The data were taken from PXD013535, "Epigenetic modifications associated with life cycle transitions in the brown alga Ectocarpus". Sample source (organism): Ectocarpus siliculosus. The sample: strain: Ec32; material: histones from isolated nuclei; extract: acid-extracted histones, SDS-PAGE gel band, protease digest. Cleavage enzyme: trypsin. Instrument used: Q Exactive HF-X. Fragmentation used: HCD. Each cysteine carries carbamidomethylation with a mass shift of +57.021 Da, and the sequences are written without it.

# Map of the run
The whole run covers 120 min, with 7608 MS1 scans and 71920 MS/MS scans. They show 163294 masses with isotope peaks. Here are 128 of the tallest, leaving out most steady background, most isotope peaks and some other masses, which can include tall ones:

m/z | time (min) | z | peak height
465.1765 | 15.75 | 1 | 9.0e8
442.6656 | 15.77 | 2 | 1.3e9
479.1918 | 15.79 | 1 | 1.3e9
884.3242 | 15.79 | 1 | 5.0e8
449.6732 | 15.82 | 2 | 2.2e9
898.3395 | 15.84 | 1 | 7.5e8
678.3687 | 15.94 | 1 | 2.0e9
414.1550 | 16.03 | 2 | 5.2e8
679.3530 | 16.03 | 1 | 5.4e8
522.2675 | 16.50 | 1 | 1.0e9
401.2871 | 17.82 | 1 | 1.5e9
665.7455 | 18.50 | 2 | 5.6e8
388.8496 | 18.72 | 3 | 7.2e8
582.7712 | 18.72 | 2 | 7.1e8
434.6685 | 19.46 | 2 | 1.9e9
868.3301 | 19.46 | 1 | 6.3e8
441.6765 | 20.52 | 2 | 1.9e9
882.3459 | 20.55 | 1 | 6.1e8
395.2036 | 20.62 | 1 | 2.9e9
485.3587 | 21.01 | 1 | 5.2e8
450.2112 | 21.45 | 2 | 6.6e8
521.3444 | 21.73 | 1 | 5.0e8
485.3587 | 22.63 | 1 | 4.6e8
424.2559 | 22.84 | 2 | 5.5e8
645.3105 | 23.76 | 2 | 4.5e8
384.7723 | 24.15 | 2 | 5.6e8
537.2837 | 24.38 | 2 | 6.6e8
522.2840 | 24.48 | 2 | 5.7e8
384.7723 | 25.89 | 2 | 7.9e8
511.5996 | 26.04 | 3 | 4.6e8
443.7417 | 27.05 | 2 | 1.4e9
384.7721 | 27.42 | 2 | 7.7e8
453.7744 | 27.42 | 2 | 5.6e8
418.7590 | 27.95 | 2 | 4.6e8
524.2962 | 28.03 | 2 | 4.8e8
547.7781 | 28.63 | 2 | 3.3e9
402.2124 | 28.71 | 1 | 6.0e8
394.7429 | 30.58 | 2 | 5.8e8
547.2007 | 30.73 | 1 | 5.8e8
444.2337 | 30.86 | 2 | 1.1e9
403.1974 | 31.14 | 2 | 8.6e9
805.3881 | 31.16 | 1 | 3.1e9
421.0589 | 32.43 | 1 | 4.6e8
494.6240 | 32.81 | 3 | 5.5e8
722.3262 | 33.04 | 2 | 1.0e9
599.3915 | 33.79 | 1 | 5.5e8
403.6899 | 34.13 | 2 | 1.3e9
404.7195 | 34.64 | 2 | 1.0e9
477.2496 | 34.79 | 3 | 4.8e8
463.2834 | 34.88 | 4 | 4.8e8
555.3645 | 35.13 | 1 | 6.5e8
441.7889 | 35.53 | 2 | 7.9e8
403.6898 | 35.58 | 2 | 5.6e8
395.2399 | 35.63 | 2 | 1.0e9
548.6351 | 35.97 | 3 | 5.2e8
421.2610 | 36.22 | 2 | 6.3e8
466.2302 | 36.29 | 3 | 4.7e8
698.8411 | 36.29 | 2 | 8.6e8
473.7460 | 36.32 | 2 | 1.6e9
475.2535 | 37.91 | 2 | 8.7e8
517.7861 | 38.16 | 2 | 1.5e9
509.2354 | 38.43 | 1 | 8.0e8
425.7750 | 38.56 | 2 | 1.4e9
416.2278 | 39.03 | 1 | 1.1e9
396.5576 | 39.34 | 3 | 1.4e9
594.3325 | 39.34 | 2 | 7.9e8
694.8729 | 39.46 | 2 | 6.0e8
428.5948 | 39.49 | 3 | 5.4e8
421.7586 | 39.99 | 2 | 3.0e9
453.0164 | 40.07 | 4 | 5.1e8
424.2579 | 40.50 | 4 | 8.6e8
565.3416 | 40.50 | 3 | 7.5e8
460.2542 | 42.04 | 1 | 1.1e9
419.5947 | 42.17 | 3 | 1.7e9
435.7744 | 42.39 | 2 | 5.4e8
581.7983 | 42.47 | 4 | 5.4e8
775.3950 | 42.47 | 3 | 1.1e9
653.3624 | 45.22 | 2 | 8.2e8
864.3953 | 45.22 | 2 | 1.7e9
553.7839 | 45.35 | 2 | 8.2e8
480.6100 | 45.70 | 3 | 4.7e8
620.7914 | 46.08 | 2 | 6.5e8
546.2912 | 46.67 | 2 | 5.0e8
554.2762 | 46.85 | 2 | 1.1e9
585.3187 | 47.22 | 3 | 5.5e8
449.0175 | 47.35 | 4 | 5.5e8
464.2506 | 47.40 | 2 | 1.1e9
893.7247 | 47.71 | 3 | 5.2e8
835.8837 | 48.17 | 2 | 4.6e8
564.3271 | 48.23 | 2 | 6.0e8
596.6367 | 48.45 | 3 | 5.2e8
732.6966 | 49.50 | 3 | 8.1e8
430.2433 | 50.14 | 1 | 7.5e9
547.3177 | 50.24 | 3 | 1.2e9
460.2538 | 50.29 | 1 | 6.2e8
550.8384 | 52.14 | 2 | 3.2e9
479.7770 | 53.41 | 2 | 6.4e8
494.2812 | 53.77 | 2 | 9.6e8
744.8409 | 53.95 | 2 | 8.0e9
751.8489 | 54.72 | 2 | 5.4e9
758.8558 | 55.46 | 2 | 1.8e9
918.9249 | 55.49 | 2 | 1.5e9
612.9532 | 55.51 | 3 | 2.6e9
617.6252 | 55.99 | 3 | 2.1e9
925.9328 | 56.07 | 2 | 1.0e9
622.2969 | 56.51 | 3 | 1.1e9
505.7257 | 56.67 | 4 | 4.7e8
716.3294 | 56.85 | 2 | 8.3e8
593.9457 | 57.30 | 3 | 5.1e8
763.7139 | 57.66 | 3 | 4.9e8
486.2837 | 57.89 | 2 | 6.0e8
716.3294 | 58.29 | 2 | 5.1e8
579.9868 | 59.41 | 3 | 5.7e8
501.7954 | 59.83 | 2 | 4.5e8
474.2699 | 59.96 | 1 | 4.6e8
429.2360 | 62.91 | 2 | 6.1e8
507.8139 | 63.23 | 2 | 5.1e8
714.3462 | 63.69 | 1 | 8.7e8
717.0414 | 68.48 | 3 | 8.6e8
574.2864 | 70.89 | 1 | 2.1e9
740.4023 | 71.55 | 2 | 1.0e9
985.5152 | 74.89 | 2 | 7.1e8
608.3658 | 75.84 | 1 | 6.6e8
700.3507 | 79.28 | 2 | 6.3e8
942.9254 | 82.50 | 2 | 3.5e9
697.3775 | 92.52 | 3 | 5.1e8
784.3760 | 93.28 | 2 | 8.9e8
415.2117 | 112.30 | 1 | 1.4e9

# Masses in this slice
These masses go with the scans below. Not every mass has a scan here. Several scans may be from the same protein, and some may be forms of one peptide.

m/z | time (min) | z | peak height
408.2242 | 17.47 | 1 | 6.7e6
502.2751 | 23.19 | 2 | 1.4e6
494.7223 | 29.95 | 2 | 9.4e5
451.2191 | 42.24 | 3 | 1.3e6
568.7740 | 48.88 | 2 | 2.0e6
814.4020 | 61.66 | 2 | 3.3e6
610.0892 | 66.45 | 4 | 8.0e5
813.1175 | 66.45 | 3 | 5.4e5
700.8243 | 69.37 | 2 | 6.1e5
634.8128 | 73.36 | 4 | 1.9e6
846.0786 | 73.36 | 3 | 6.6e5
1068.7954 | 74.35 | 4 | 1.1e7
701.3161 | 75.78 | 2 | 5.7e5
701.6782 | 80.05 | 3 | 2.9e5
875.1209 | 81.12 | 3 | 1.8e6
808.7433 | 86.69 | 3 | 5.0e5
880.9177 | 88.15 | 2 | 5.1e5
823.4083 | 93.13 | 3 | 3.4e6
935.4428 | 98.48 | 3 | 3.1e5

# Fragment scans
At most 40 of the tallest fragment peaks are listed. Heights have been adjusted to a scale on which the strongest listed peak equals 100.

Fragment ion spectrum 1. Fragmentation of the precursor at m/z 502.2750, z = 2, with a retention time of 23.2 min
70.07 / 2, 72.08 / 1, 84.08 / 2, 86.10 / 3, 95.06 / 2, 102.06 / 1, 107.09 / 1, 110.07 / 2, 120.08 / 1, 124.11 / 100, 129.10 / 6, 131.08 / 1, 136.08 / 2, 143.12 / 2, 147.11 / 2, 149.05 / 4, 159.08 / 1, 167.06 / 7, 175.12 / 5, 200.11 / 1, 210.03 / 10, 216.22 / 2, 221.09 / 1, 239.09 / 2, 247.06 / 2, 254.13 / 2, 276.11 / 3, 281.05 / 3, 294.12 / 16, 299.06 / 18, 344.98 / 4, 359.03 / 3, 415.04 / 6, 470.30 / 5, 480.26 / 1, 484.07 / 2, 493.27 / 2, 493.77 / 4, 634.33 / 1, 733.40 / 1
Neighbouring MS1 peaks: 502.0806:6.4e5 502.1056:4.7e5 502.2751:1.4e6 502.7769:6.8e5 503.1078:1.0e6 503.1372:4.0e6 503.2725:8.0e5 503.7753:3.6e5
What each peak is: 175.12: y1, 634.33: y5, 733.40: y6, 254.13: b2-NH3, 493.27: p-H2O^2+, 493.77: p-NH3^2+, 72.08: V immonium
Peptide candidates:
* NRVWATTR | very likely, 90%

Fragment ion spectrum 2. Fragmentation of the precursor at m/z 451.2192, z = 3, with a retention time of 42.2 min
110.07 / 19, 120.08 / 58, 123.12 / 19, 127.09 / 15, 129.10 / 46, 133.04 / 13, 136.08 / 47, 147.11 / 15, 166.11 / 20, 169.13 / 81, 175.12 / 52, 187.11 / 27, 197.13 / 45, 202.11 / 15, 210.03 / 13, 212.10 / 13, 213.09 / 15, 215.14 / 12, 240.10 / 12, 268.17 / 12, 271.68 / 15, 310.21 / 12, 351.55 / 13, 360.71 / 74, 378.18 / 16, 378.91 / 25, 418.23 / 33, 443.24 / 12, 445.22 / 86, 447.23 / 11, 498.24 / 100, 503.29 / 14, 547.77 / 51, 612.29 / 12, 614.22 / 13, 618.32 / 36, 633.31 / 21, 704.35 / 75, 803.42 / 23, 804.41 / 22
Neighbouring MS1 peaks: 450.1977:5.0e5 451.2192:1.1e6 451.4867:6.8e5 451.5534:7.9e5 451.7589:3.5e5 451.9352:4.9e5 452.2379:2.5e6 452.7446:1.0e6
What each peak is: 175.12: y1, 166.11: y2^2+, 360.71: y5^2+, 418.23: y6^2+, 498.24: y7^2+, 547.77: y8^2+, 612.29: y9^2+, 443.24: y3-NH3, 240.10: b2-H2O, 614.22: b5-H2O, 445.22: p-H2O^3+, 120.08: F immonium, 133.04: C(cam) immonium
Peptide candidates:
* QEVCDFIERR | near certain, 99%

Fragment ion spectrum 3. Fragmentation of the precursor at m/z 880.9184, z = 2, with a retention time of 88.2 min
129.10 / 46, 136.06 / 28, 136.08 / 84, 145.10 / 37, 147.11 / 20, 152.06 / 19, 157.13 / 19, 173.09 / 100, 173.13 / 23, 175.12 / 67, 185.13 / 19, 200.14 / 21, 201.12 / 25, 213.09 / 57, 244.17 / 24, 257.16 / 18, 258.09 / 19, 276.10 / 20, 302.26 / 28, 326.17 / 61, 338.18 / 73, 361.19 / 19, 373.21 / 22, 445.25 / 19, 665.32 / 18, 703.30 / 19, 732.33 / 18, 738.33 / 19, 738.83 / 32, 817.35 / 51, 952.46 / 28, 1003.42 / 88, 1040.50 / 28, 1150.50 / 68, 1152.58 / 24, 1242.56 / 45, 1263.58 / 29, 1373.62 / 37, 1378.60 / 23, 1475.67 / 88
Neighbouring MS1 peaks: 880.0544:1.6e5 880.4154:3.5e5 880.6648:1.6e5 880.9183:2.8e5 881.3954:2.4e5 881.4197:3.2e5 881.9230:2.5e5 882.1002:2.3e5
What each peak is: 175.12: y1, 338.18: y2, 703.30: y5, 817.35: y6, 1003.42: y7, 1150.50: y8, 1263.58: y9, 1378.60: y10, 1475.67: y11, 738.33: y11^2+, 173.09: b2, 145.10: a2, 157.13: int. AL-CO, 185.13: int. AL, 213.09: int. PD, 326.17: int. LPD, 136.08: Y immonium, 738.83: y11^2+ isotope
Peptide candidates:
* TALPDLFWNSYDYR | near certain, 99%

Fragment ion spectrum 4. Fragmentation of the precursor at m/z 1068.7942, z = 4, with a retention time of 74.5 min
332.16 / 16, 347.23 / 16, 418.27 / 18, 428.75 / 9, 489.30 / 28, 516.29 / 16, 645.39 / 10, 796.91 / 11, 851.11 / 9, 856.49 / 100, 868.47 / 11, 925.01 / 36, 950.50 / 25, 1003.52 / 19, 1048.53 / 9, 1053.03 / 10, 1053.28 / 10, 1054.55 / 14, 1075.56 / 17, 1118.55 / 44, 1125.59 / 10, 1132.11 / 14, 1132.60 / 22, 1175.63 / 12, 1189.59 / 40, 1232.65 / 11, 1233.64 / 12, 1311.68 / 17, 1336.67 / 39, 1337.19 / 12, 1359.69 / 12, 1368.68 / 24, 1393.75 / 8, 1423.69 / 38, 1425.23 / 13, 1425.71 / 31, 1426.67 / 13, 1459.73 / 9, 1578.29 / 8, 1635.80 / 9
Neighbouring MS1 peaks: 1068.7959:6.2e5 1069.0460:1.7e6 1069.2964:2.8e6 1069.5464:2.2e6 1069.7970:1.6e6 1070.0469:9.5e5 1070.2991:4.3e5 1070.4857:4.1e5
What each peak is: none
Peptide candidates: unknown

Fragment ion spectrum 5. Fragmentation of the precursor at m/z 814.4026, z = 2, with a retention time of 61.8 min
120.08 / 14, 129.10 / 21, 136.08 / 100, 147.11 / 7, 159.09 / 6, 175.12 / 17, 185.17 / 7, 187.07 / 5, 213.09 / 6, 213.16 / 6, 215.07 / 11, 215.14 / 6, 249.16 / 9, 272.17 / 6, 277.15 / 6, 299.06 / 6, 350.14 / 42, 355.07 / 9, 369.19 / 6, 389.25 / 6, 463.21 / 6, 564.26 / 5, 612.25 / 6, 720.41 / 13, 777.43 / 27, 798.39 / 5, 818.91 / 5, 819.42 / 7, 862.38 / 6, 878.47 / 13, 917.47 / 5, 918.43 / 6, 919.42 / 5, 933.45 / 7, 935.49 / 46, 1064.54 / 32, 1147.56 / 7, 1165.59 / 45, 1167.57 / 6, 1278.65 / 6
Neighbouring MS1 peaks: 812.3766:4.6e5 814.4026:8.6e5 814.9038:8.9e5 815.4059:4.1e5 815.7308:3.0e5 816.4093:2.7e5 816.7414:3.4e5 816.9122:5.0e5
What each peak is: 175.12: y1, 389.25: y3, 720.41: y6, 777.43: y7, 878.47: y8, 935.49: y9, 1064.54: y10, 1165.59: y11, 1278.65: y12, 187.07: b2, 350.14: b3, 463.21: b4, 564.26: b5, 917.47: y9-H2O, 1147.56: y11-H2O, 215.14: int. LT, 249.16: int. YL-CO, 277.15: int. YL, 136.08: Y immonium
Peptide candidates:
* ADYLTEGTGPYATLR | near certain, 99%

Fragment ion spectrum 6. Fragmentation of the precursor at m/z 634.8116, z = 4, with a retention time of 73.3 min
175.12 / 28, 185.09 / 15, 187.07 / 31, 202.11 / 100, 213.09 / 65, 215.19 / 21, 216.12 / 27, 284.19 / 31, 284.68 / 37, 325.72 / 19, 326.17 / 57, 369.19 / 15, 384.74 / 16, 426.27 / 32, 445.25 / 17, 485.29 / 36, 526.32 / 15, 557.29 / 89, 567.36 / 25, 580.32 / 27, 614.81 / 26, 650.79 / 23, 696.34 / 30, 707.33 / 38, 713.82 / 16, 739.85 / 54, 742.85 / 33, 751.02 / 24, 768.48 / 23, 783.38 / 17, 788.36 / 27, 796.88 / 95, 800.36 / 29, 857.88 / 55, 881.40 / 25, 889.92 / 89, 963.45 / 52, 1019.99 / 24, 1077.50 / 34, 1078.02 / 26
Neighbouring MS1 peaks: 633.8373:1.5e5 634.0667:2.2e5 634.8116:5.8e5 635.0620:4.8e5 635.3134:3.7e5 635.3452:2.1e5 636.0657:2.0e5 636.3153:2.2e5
What each peak is: 175.12: y1, 580.32: y4, 557.29: y8^2+, 614.81: y9^2+, 696.34: y10^2+, 739.85: y11^2+, 796.88: y12^2+, 889.92: y13^2+, 963.45: y14^2+, 1019.99: y15^2+, 1077.50: y16^2+, 751.02: y17^3+, 788.36: y12-NH3^2+, 881.40: y13-NH3^2+, 185.09: int. PD-CO, 213.09: int. PD, 326.17: int. LPD
Peptide candidates:
* TALPDLFWNSYDYRVDKYNR | near certain, 99%

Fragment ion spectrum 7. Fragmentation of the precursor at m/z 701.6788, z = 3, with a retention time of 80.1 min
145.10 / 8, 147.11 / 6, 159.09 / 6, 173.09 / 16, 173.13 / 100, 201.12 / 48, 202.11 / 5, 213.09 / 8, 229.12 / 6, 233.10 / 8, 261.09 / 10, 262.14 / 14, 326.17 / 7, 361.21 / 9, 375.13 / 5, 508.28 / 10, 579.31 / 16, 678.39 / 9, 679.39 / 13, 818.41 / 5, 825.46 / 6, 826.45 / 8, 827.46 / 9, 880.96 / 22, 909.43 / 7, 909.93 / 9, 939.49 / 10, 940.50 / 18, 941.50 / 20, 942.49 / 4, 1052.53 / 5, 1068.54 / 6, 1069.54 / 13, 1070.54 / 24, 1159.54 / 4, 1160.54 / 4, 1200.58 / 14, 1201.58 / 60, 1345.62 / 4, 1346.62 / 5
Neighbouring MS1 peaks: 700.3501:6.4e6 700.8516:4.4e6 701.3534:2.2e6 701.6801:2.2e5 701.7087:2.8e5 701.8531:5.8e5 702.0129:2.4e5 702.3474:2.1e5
Relative to scan 3, the neutral mass is about 342.19 Da heavier. The peaks in common include that scan's b2. Moved by the same mass, divided by the ion's charge: scan 3's y6 to 1159.54 (y9 here), y7 to 1345.62 (y10 here), y11^2+ to 909.43 (y14^2+ here).
What each peak is: 147.11: y1, 262.14: y2, 361.21: y3, 1159.54: y9, 1345.62: y10, 909.43: y14^2+, 173.09: b2, 145.10: a2, 159.09: W immonium, 909.93: y14^2+ isotope, 1160.54: y9 isotope, 1346.62: y10 isotope
Peptide candidates:
* TALPDLFWNSYDYRVDK | very likely, 90%
Probably mixed in: TVMENFVAFVDK, charge 2, m/z 700.35; its peaks: 201.12: b2, 508.28: y4, 579.31: y5, 678.39: y6, 939.49: y8, 1068.54: y9

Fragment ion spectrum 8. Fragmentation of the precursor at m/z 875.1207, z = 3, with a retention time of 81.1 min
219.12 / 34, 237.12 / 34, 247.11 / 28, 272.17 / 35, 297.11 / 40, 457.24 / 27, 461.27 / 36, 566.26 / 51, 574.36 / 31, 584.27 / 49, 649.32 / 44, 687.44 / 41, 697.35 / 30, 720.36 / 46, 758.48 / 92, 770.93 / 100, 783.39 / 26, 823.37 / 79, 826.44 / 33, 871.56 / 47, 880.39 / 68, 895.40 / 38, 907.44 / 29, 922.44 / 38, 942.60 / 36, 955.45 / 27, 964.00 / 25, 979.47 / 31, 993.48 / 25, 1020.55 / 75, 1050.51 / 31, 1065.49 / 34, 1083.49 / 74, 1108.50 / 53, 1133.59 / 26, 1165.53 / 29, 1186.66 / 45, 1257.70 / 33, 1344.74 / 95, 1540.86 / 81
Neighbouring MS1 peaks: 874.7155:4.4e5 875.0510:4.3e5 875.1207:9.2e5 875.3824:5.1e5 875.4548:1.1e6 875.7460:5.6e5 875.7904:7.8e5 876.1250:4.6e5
What each peak is: 461.27: y4, 574.36: y5, 687.44: y6, 758.48: y7, 871.56: y8, 942.60: y9, 1186.66: y11, 1257.70: y12, 1344.74: y13, 1540.86: y15, 770.93: y15^2+, 964.00: y18^2+, 1020.55: y19^2+, 584.27: b7, 697.35: b8, 1083.49: b11, 826.44: y16-NH3^2+, 566.26: b7-H2O, 1065.49: b11-H2O
Peptide candidates:
* AGDGPSVLEEQPVSADEAIALIDKAK | near certain, 99%

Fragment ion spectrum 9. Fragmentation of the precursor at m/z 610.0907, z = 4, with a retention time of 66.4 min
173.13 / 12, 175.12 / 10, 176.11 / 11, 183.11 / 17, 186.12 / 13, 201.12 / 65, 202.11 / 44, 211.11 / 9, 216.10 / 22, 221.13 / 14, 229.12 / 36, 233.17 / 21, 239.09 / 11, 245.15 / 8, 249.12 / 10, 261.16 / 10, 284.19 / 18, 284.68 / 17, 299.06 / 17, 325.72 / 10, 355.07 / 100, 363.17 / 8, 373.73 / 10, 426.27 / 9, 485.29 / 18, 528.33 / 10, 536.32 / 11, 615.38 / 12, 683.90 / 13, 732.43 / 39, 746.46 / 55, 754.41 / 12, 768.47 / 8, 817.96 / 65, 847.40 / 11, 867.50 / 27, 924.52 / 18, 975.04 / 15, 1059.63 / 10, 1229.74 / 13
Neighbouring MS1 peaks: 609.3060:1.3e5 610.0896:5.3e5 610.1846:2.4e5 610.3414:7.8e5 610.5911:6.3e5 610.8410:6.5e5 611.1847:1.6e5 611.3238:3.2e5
What each peak is: 175.12: y1, 536.32: y4, 746.46: y6, 373.73: y6^2+, 1059.63: y9, 1229.74: y11, 615.38: y11^2+, 683.90: y12^2+, 732.43: y13^2+, 817.96: y15^2+, 867.50: y16^2+, 924.52: y17^2+, 975.04: y18^2+, 229.12: b2, 211.11: b2-H2O, 201.12: a2, 216.10: int. TN, 221.13: int. FT-CO, 233.17: int. IF-CO, 249.12: int. FT, 261.16: int. IF, 363.17: int. FTN
Peptide candidates:
* EVIFTNVGNPHGLGQKPLTFLR | near certain, 99%

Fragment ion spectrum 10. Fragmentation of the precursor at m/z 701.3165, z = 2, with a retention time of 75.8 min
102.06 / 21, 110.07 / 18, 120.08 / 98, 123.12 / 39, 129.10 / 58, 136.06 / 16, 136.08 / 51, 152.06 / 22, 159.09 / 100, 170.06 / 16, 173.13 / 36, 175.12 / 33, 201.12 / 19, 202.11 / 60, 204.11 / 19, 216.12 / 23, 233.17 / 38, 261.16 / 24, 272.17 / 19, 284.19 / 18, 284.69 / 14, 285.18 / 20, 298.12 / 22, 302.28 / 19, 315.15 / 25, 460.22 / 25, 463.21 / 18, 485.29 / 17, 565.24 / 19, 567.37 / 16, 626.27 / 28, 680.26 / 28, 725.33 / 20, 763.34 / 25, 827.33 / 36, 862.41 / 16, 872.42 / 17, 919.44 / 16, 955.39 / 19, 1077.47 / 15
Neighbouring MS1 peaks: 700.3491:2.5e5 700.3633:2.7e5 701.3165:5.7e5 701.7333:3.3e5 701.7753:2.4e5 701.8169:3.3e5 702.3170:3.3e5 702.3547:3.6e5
What each peak is: 175.12: y1, 565.24: y5, 680.26: y6, 827.33: y7, 955.39: y8, 261.16: b2, 763.34: y7-CH4SO, 1077.47: y9-CH4SO, 233.17: a2, 120.08: F immonium, 159.09: W immonium
Peptide candidates:
* FLWQFN[+0.9840]GDM[+15.9949]AR | near certain, 99%

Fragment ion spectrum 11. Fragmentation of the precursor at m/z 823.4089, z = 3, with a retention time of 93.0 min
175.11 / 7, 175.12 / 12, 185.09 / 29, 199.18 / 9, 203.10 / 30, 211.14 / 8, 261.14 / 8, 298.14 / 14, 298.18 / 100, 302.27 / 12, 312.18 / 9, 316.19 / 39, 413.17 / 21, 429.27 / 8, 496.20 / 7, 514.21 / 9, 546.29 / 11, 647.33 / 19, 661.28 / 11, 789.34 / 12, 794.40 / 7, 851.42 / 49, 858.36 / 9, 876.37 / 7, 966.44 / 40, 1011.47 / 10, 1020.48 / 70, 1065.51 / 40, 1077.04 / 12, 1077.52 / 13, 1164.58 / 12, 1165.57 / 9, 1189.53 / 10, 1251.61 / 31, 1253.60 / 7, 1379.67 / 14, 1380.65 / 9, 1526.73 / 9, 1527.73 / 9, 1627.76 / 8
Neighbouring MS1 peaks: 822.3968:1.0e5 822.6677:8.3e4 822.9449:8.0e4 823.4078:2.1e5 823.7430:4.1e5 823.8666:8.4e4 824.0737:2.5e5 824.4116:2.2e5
What each peak is: 175.12: y1, 312.18: y2, 546.29: y4, 647.33: y5, 794.40: y6, 851.42: y7, 966.44: y8, 1065.51: y9, 1164.58: y10, 1251.61: y11, 1379.67: y12, 1526.73: y13, 1020.48: y18^2+, 203.10: b2, 316.19: b3, 429.27: b4, 1011.47: y18-H2O^2+, 185.09: b2-H2O, 298.18: b3-H2O, 175.11: a2, 211.14: int. LP, 298.14: int. PAE, 413.17: int. PAED, 514.21: int. PAEDT, 661.28: int. PAEDTF, 1527.73: y13 isotope
Peptide candidates:
* TTILPAEDTFQSVVDGFTSFHR | near certain, 99%

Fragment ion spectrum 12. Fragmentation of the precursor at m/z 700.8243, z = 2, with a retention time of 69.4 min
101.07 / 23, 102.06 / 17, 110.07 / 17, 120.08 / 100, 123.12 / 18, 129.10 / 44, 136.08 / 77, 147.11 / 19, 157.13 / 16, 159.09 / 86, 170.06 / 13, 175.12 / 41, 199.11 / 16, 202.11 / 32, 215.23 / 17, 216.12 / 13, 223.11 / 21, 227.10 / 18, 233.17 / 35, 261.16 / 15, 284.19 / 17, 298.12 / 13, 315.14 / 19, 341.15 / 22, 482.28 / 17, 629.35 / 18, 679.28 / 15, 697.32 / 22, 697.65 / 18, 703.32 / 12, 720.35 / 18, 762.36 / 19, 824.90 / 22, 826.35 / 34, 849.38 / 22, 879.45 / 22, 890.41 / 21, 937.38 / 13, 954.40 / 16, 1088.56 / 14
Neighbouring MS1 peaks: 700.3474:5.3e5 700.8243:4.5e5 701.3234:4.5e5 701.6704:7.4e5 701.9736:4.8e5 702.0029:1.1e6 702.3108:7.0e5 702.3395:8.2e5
Against scan 10, this peptide measures about 0.98 Da lighter. Recurring here: scan 10's b2 and y1. Shifted by that mass: that scan's y6 to 679.28, y7 to 826.35, y8 to 954.40.
What each peak is: 175.12: y1, 679.28: y6, 826.35: y7, 954.40: y8, 261.16: b2, 762.36: y7-CH4SO, 890.41: y8-CH4SO, 937.38: y8-NH3, 233.17: a2, 101.07: Q immonium, 120.08: F immonium, 159.09: W immonium
Peptide candidates:
* FLWQFNGDM[+15.9949]AR | near certain, 99%

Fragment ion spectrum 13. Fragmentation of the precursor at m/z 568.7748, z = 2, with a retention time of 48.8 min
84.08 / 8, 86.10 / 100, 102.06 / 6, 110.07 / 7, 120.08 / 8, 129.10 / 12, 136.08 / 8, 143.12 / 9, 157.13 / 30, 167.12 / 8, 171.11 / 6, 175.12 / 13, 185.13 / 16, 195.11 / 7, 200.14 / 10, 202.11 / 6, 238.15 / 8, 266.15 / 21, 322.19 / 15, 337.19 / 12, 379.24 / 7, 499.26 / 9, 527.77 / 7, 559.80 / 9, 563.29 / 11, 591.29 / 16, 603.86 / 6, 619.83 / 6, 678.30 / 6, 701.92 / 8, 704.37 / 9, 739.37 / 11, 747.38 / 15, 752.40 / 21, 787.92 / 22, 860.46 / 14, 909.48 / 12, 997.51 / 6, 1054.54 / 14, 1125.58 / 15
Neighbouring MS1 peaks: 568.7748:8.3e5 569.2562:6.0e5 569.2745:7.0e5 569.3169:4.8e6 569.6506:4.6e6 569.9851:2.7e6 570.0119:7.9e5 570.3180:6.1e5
What each peak is: 175.12: y1, 322.19: y2, 591.29: y5, 704.37: y6, 171.11: b2, 143.12: a2, 86.10: L/I immonium, 120.08: F immonium
Peptide candidates:
* VADM[+15.9949]LGPDFR | near certain, 99%

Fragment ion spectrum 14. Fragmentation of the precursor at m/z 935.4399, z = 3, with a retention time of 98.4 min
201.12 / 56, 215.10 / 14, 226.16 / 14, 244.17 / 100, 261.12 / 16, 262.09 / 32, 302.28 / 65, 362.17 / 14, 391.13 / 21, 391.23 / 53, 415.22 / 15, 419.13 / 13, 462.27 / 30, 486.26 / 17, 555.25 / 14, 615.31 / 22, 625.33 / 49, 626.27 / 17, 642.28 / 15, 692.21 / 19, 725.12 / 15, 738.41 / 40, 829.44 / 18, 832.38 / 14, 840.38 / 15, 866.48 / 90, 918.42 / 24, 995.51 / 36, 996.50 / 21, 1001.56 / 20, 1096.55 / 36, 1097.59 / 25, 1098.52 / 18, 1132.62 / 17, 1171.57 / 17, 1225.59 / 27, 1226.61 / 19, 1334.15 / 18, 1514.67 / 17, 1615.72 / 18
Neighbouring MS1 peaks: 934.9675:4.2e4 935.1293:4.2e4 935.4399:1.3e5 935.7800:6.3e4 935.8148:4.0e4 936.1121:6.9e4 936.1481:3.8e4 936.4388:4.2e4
What each peak is: 244.17: y2, 391.23: y3, 462.27: y4, 625.33: y5, 738.41: y6, 866.48: y8, 995.51: y9, 1096.55: y10, 1225.59: y11, 1514.67: y13, 1615.72: y14, 201.12: b2, 415.22: b4, 486.26: b5, 226.16: y2-H2O, 615.31: b6-H2O, 1171.57: b12-H2O, 215.10: int. VD, 262.09: int. TC, 391.13: int. TCE
Peptide candidates:
* SIVDAFN[+0.9840]GLDGVTCEETEGALYAFPK | very likely, 85%
* SIVDAFNGLDGVTCEETEGALYAFPK picked at isotope +1 | long shot, 5%

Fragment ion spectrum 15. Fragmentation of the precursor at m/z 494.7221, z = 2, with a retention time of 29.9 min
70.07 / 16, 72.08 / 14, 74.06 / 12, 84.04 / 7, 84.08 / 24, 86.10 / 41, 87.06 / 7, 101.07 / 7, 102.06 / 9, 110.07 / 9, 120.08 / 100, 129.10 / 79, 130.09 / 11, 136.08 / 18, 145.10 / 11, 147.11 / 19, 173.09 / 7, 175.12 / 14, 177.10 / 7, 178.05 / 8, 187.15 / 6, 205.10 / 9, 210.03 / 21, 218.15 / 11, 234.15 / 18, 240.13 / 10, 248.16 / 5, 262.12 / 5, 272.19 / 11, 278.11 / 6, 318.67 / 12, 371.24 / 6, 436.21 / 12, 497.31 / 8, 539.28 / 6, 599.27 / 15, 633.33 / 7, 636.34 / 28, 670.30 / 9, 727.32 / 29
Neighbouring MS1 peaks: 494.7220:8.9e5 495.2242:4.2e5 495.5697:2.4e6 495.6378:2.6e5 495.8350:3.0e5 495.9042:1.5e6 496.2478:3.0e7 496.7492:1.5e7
What each peak is: 147.11: y1, 234.15: y2, 436.21: y4, 599.27: y5, 670.30: y6, 727.32: y7, 262.12: b3, 129.10: y1-H2O, 130.09: y1-NH3, 87.06: a2, 84.08: K-NH3 immonium, 120.08: F immonium, 136.08: Y immonium
Peptide candidates:
* GGFGAYSDSK | near certain, 99%

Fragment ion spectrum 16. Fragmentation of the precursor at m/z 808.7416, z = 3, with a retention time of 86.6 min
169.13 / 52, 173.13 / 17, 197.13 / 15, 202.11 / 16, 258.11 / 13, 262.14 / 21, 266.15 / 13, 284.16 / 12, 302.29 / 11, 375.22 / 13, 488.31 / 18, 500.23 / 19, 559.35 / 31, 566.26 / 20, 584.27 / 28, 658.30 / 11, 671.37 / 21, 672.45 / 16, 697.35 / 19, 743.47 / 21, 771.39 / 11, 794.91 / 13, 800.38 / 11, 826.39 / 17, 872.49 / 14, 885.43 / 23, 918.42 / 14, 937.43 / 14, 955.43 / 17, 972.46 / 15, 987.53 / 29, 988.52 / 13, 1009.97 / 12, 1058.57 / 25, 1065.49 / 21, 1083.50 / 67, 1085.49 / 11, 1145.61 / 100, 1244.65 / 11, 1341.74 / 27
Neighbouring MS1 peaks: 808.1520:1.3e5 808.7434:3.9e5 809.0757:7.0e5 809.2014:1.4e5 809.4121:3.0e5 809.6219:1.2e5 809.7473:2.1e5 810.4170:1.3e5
Against scan 8, this peptide measures about 199.14 Da lighter. Shared peaks include that scan's b7, b8 and b11. Moved by the same mass: that scan's y4 to 262.14 (y2 here), y5 to 375.22 (y3 here), y6 to 488.31 (y4 here), y7 to 559.35 (y5 here), y9 to 743.47 (y7 here).
What each peak is: 262.14: y2, 375.22: y3, 488.31: y4, 559.35: y5, 743.47: y7, 872.49: y8, 987.53: y9, 1058.57: y10, 1145.61: y11, 1244.65: y12, 1341.74: y13, 671.37: y13^2+, 584.27: b7, 697.35: b8, 826.39: b9, 955.43: b10, 1083.50: b11, 566.26: b7-H2O, 937.43: b10-H2O, 1065.49: b11-H2O, 169.13: int. PV-CO, 197.13: int. PV, 258.11: int. EQ, 266.15: int. PSV-H2O, 284.16: int. PSV, 500.23: int. LEEQ
Peptide candidates:
* AGDGPSVLEEQPVSADEAIALIDK | near certain, 99%

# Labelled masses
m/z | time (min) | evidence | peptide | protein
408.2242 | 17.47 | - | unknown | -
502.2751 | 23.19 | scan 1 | NRVWATTR | Uncharacterized protein (D7FSC2)
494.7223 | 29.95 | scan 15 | GGFGAYSDSK | OsNAAT1
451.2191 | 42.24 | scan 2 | QEVCDFIERR | OsNAAT1
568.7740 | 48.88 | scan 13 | VADM[+15.9949]LGPDFR | Uncharacterized protein (D7FSC2)
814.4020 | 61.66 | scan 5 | ADYLTEGTGPYATLR | Uncharacterized protein (D7FSC2)
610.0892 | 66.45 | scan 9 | EVIFTNVGNPHGLGQKPLTFLR | OsNAAT1
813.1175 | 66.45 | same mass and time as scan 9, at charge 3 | EVIFTNVGNPHGLGQKPLTFLR | OsNAAT1
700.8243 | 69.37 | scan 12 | FLWQFNGDM[+15.9949]AR | Uncharacterized protein (D7FSC2)
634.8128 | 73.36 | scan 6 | TALPDLFWNSYDYRVDKYNR | Uncharacterized protein (D7FSC2)
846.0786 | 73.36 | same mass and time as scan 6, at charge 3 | TALPDLFWNSYDYRVDKYNR | Uncharacterized protein (D7FSC2)
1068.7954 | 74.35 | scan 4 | unknown | -
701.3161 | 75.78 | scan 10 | FLWQFN[+0.9840]GDM[+15.9949]AR | Uncharacterized protein (D7FSC2)
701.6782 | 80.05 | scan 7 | TALPDLFWNSYDYRVDK | Uncharacterized protein (D7FSC2)
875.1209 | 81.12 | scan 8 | AGDGPSVLEEQPVSADEAIALIDKAK | Uncharacterized protein (D7FSC2)
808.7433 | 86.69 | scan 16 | AGDGPSVLEEQPVSADEAIALIDK | Uncharacterized protein (D7FSC2)
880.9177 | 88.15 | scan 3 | TALPDLFWNSYDYR | Uncharacterized protein (D7FSC2)
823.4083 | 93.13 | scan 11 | TTILPAEDTFQSVVDGFTSFHR | OsNAAT1
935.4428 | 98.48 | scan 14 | SIVDAFN[+0.9840]GLDGVTCEETEGALYAFPK | OsNAAT1

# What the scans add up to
- Scans 1, 3, 5, 6, 7, 8, 10, 12, 13 and 16: 9 peptides of Uncharacterized protein (Esi_0231_0015, D7FSC2). These scans cover residues 2-27 and 38-101 of its 693 residues.
- Scans 2, 9, 11, 14 and 15: 5 peptides of Nicotinanamine aminotransferase A (OsNAAT1, D7G750). These scans cover residues 42-63, 101-110, 117-126, 372-397 and 448-469 of its 490 residues.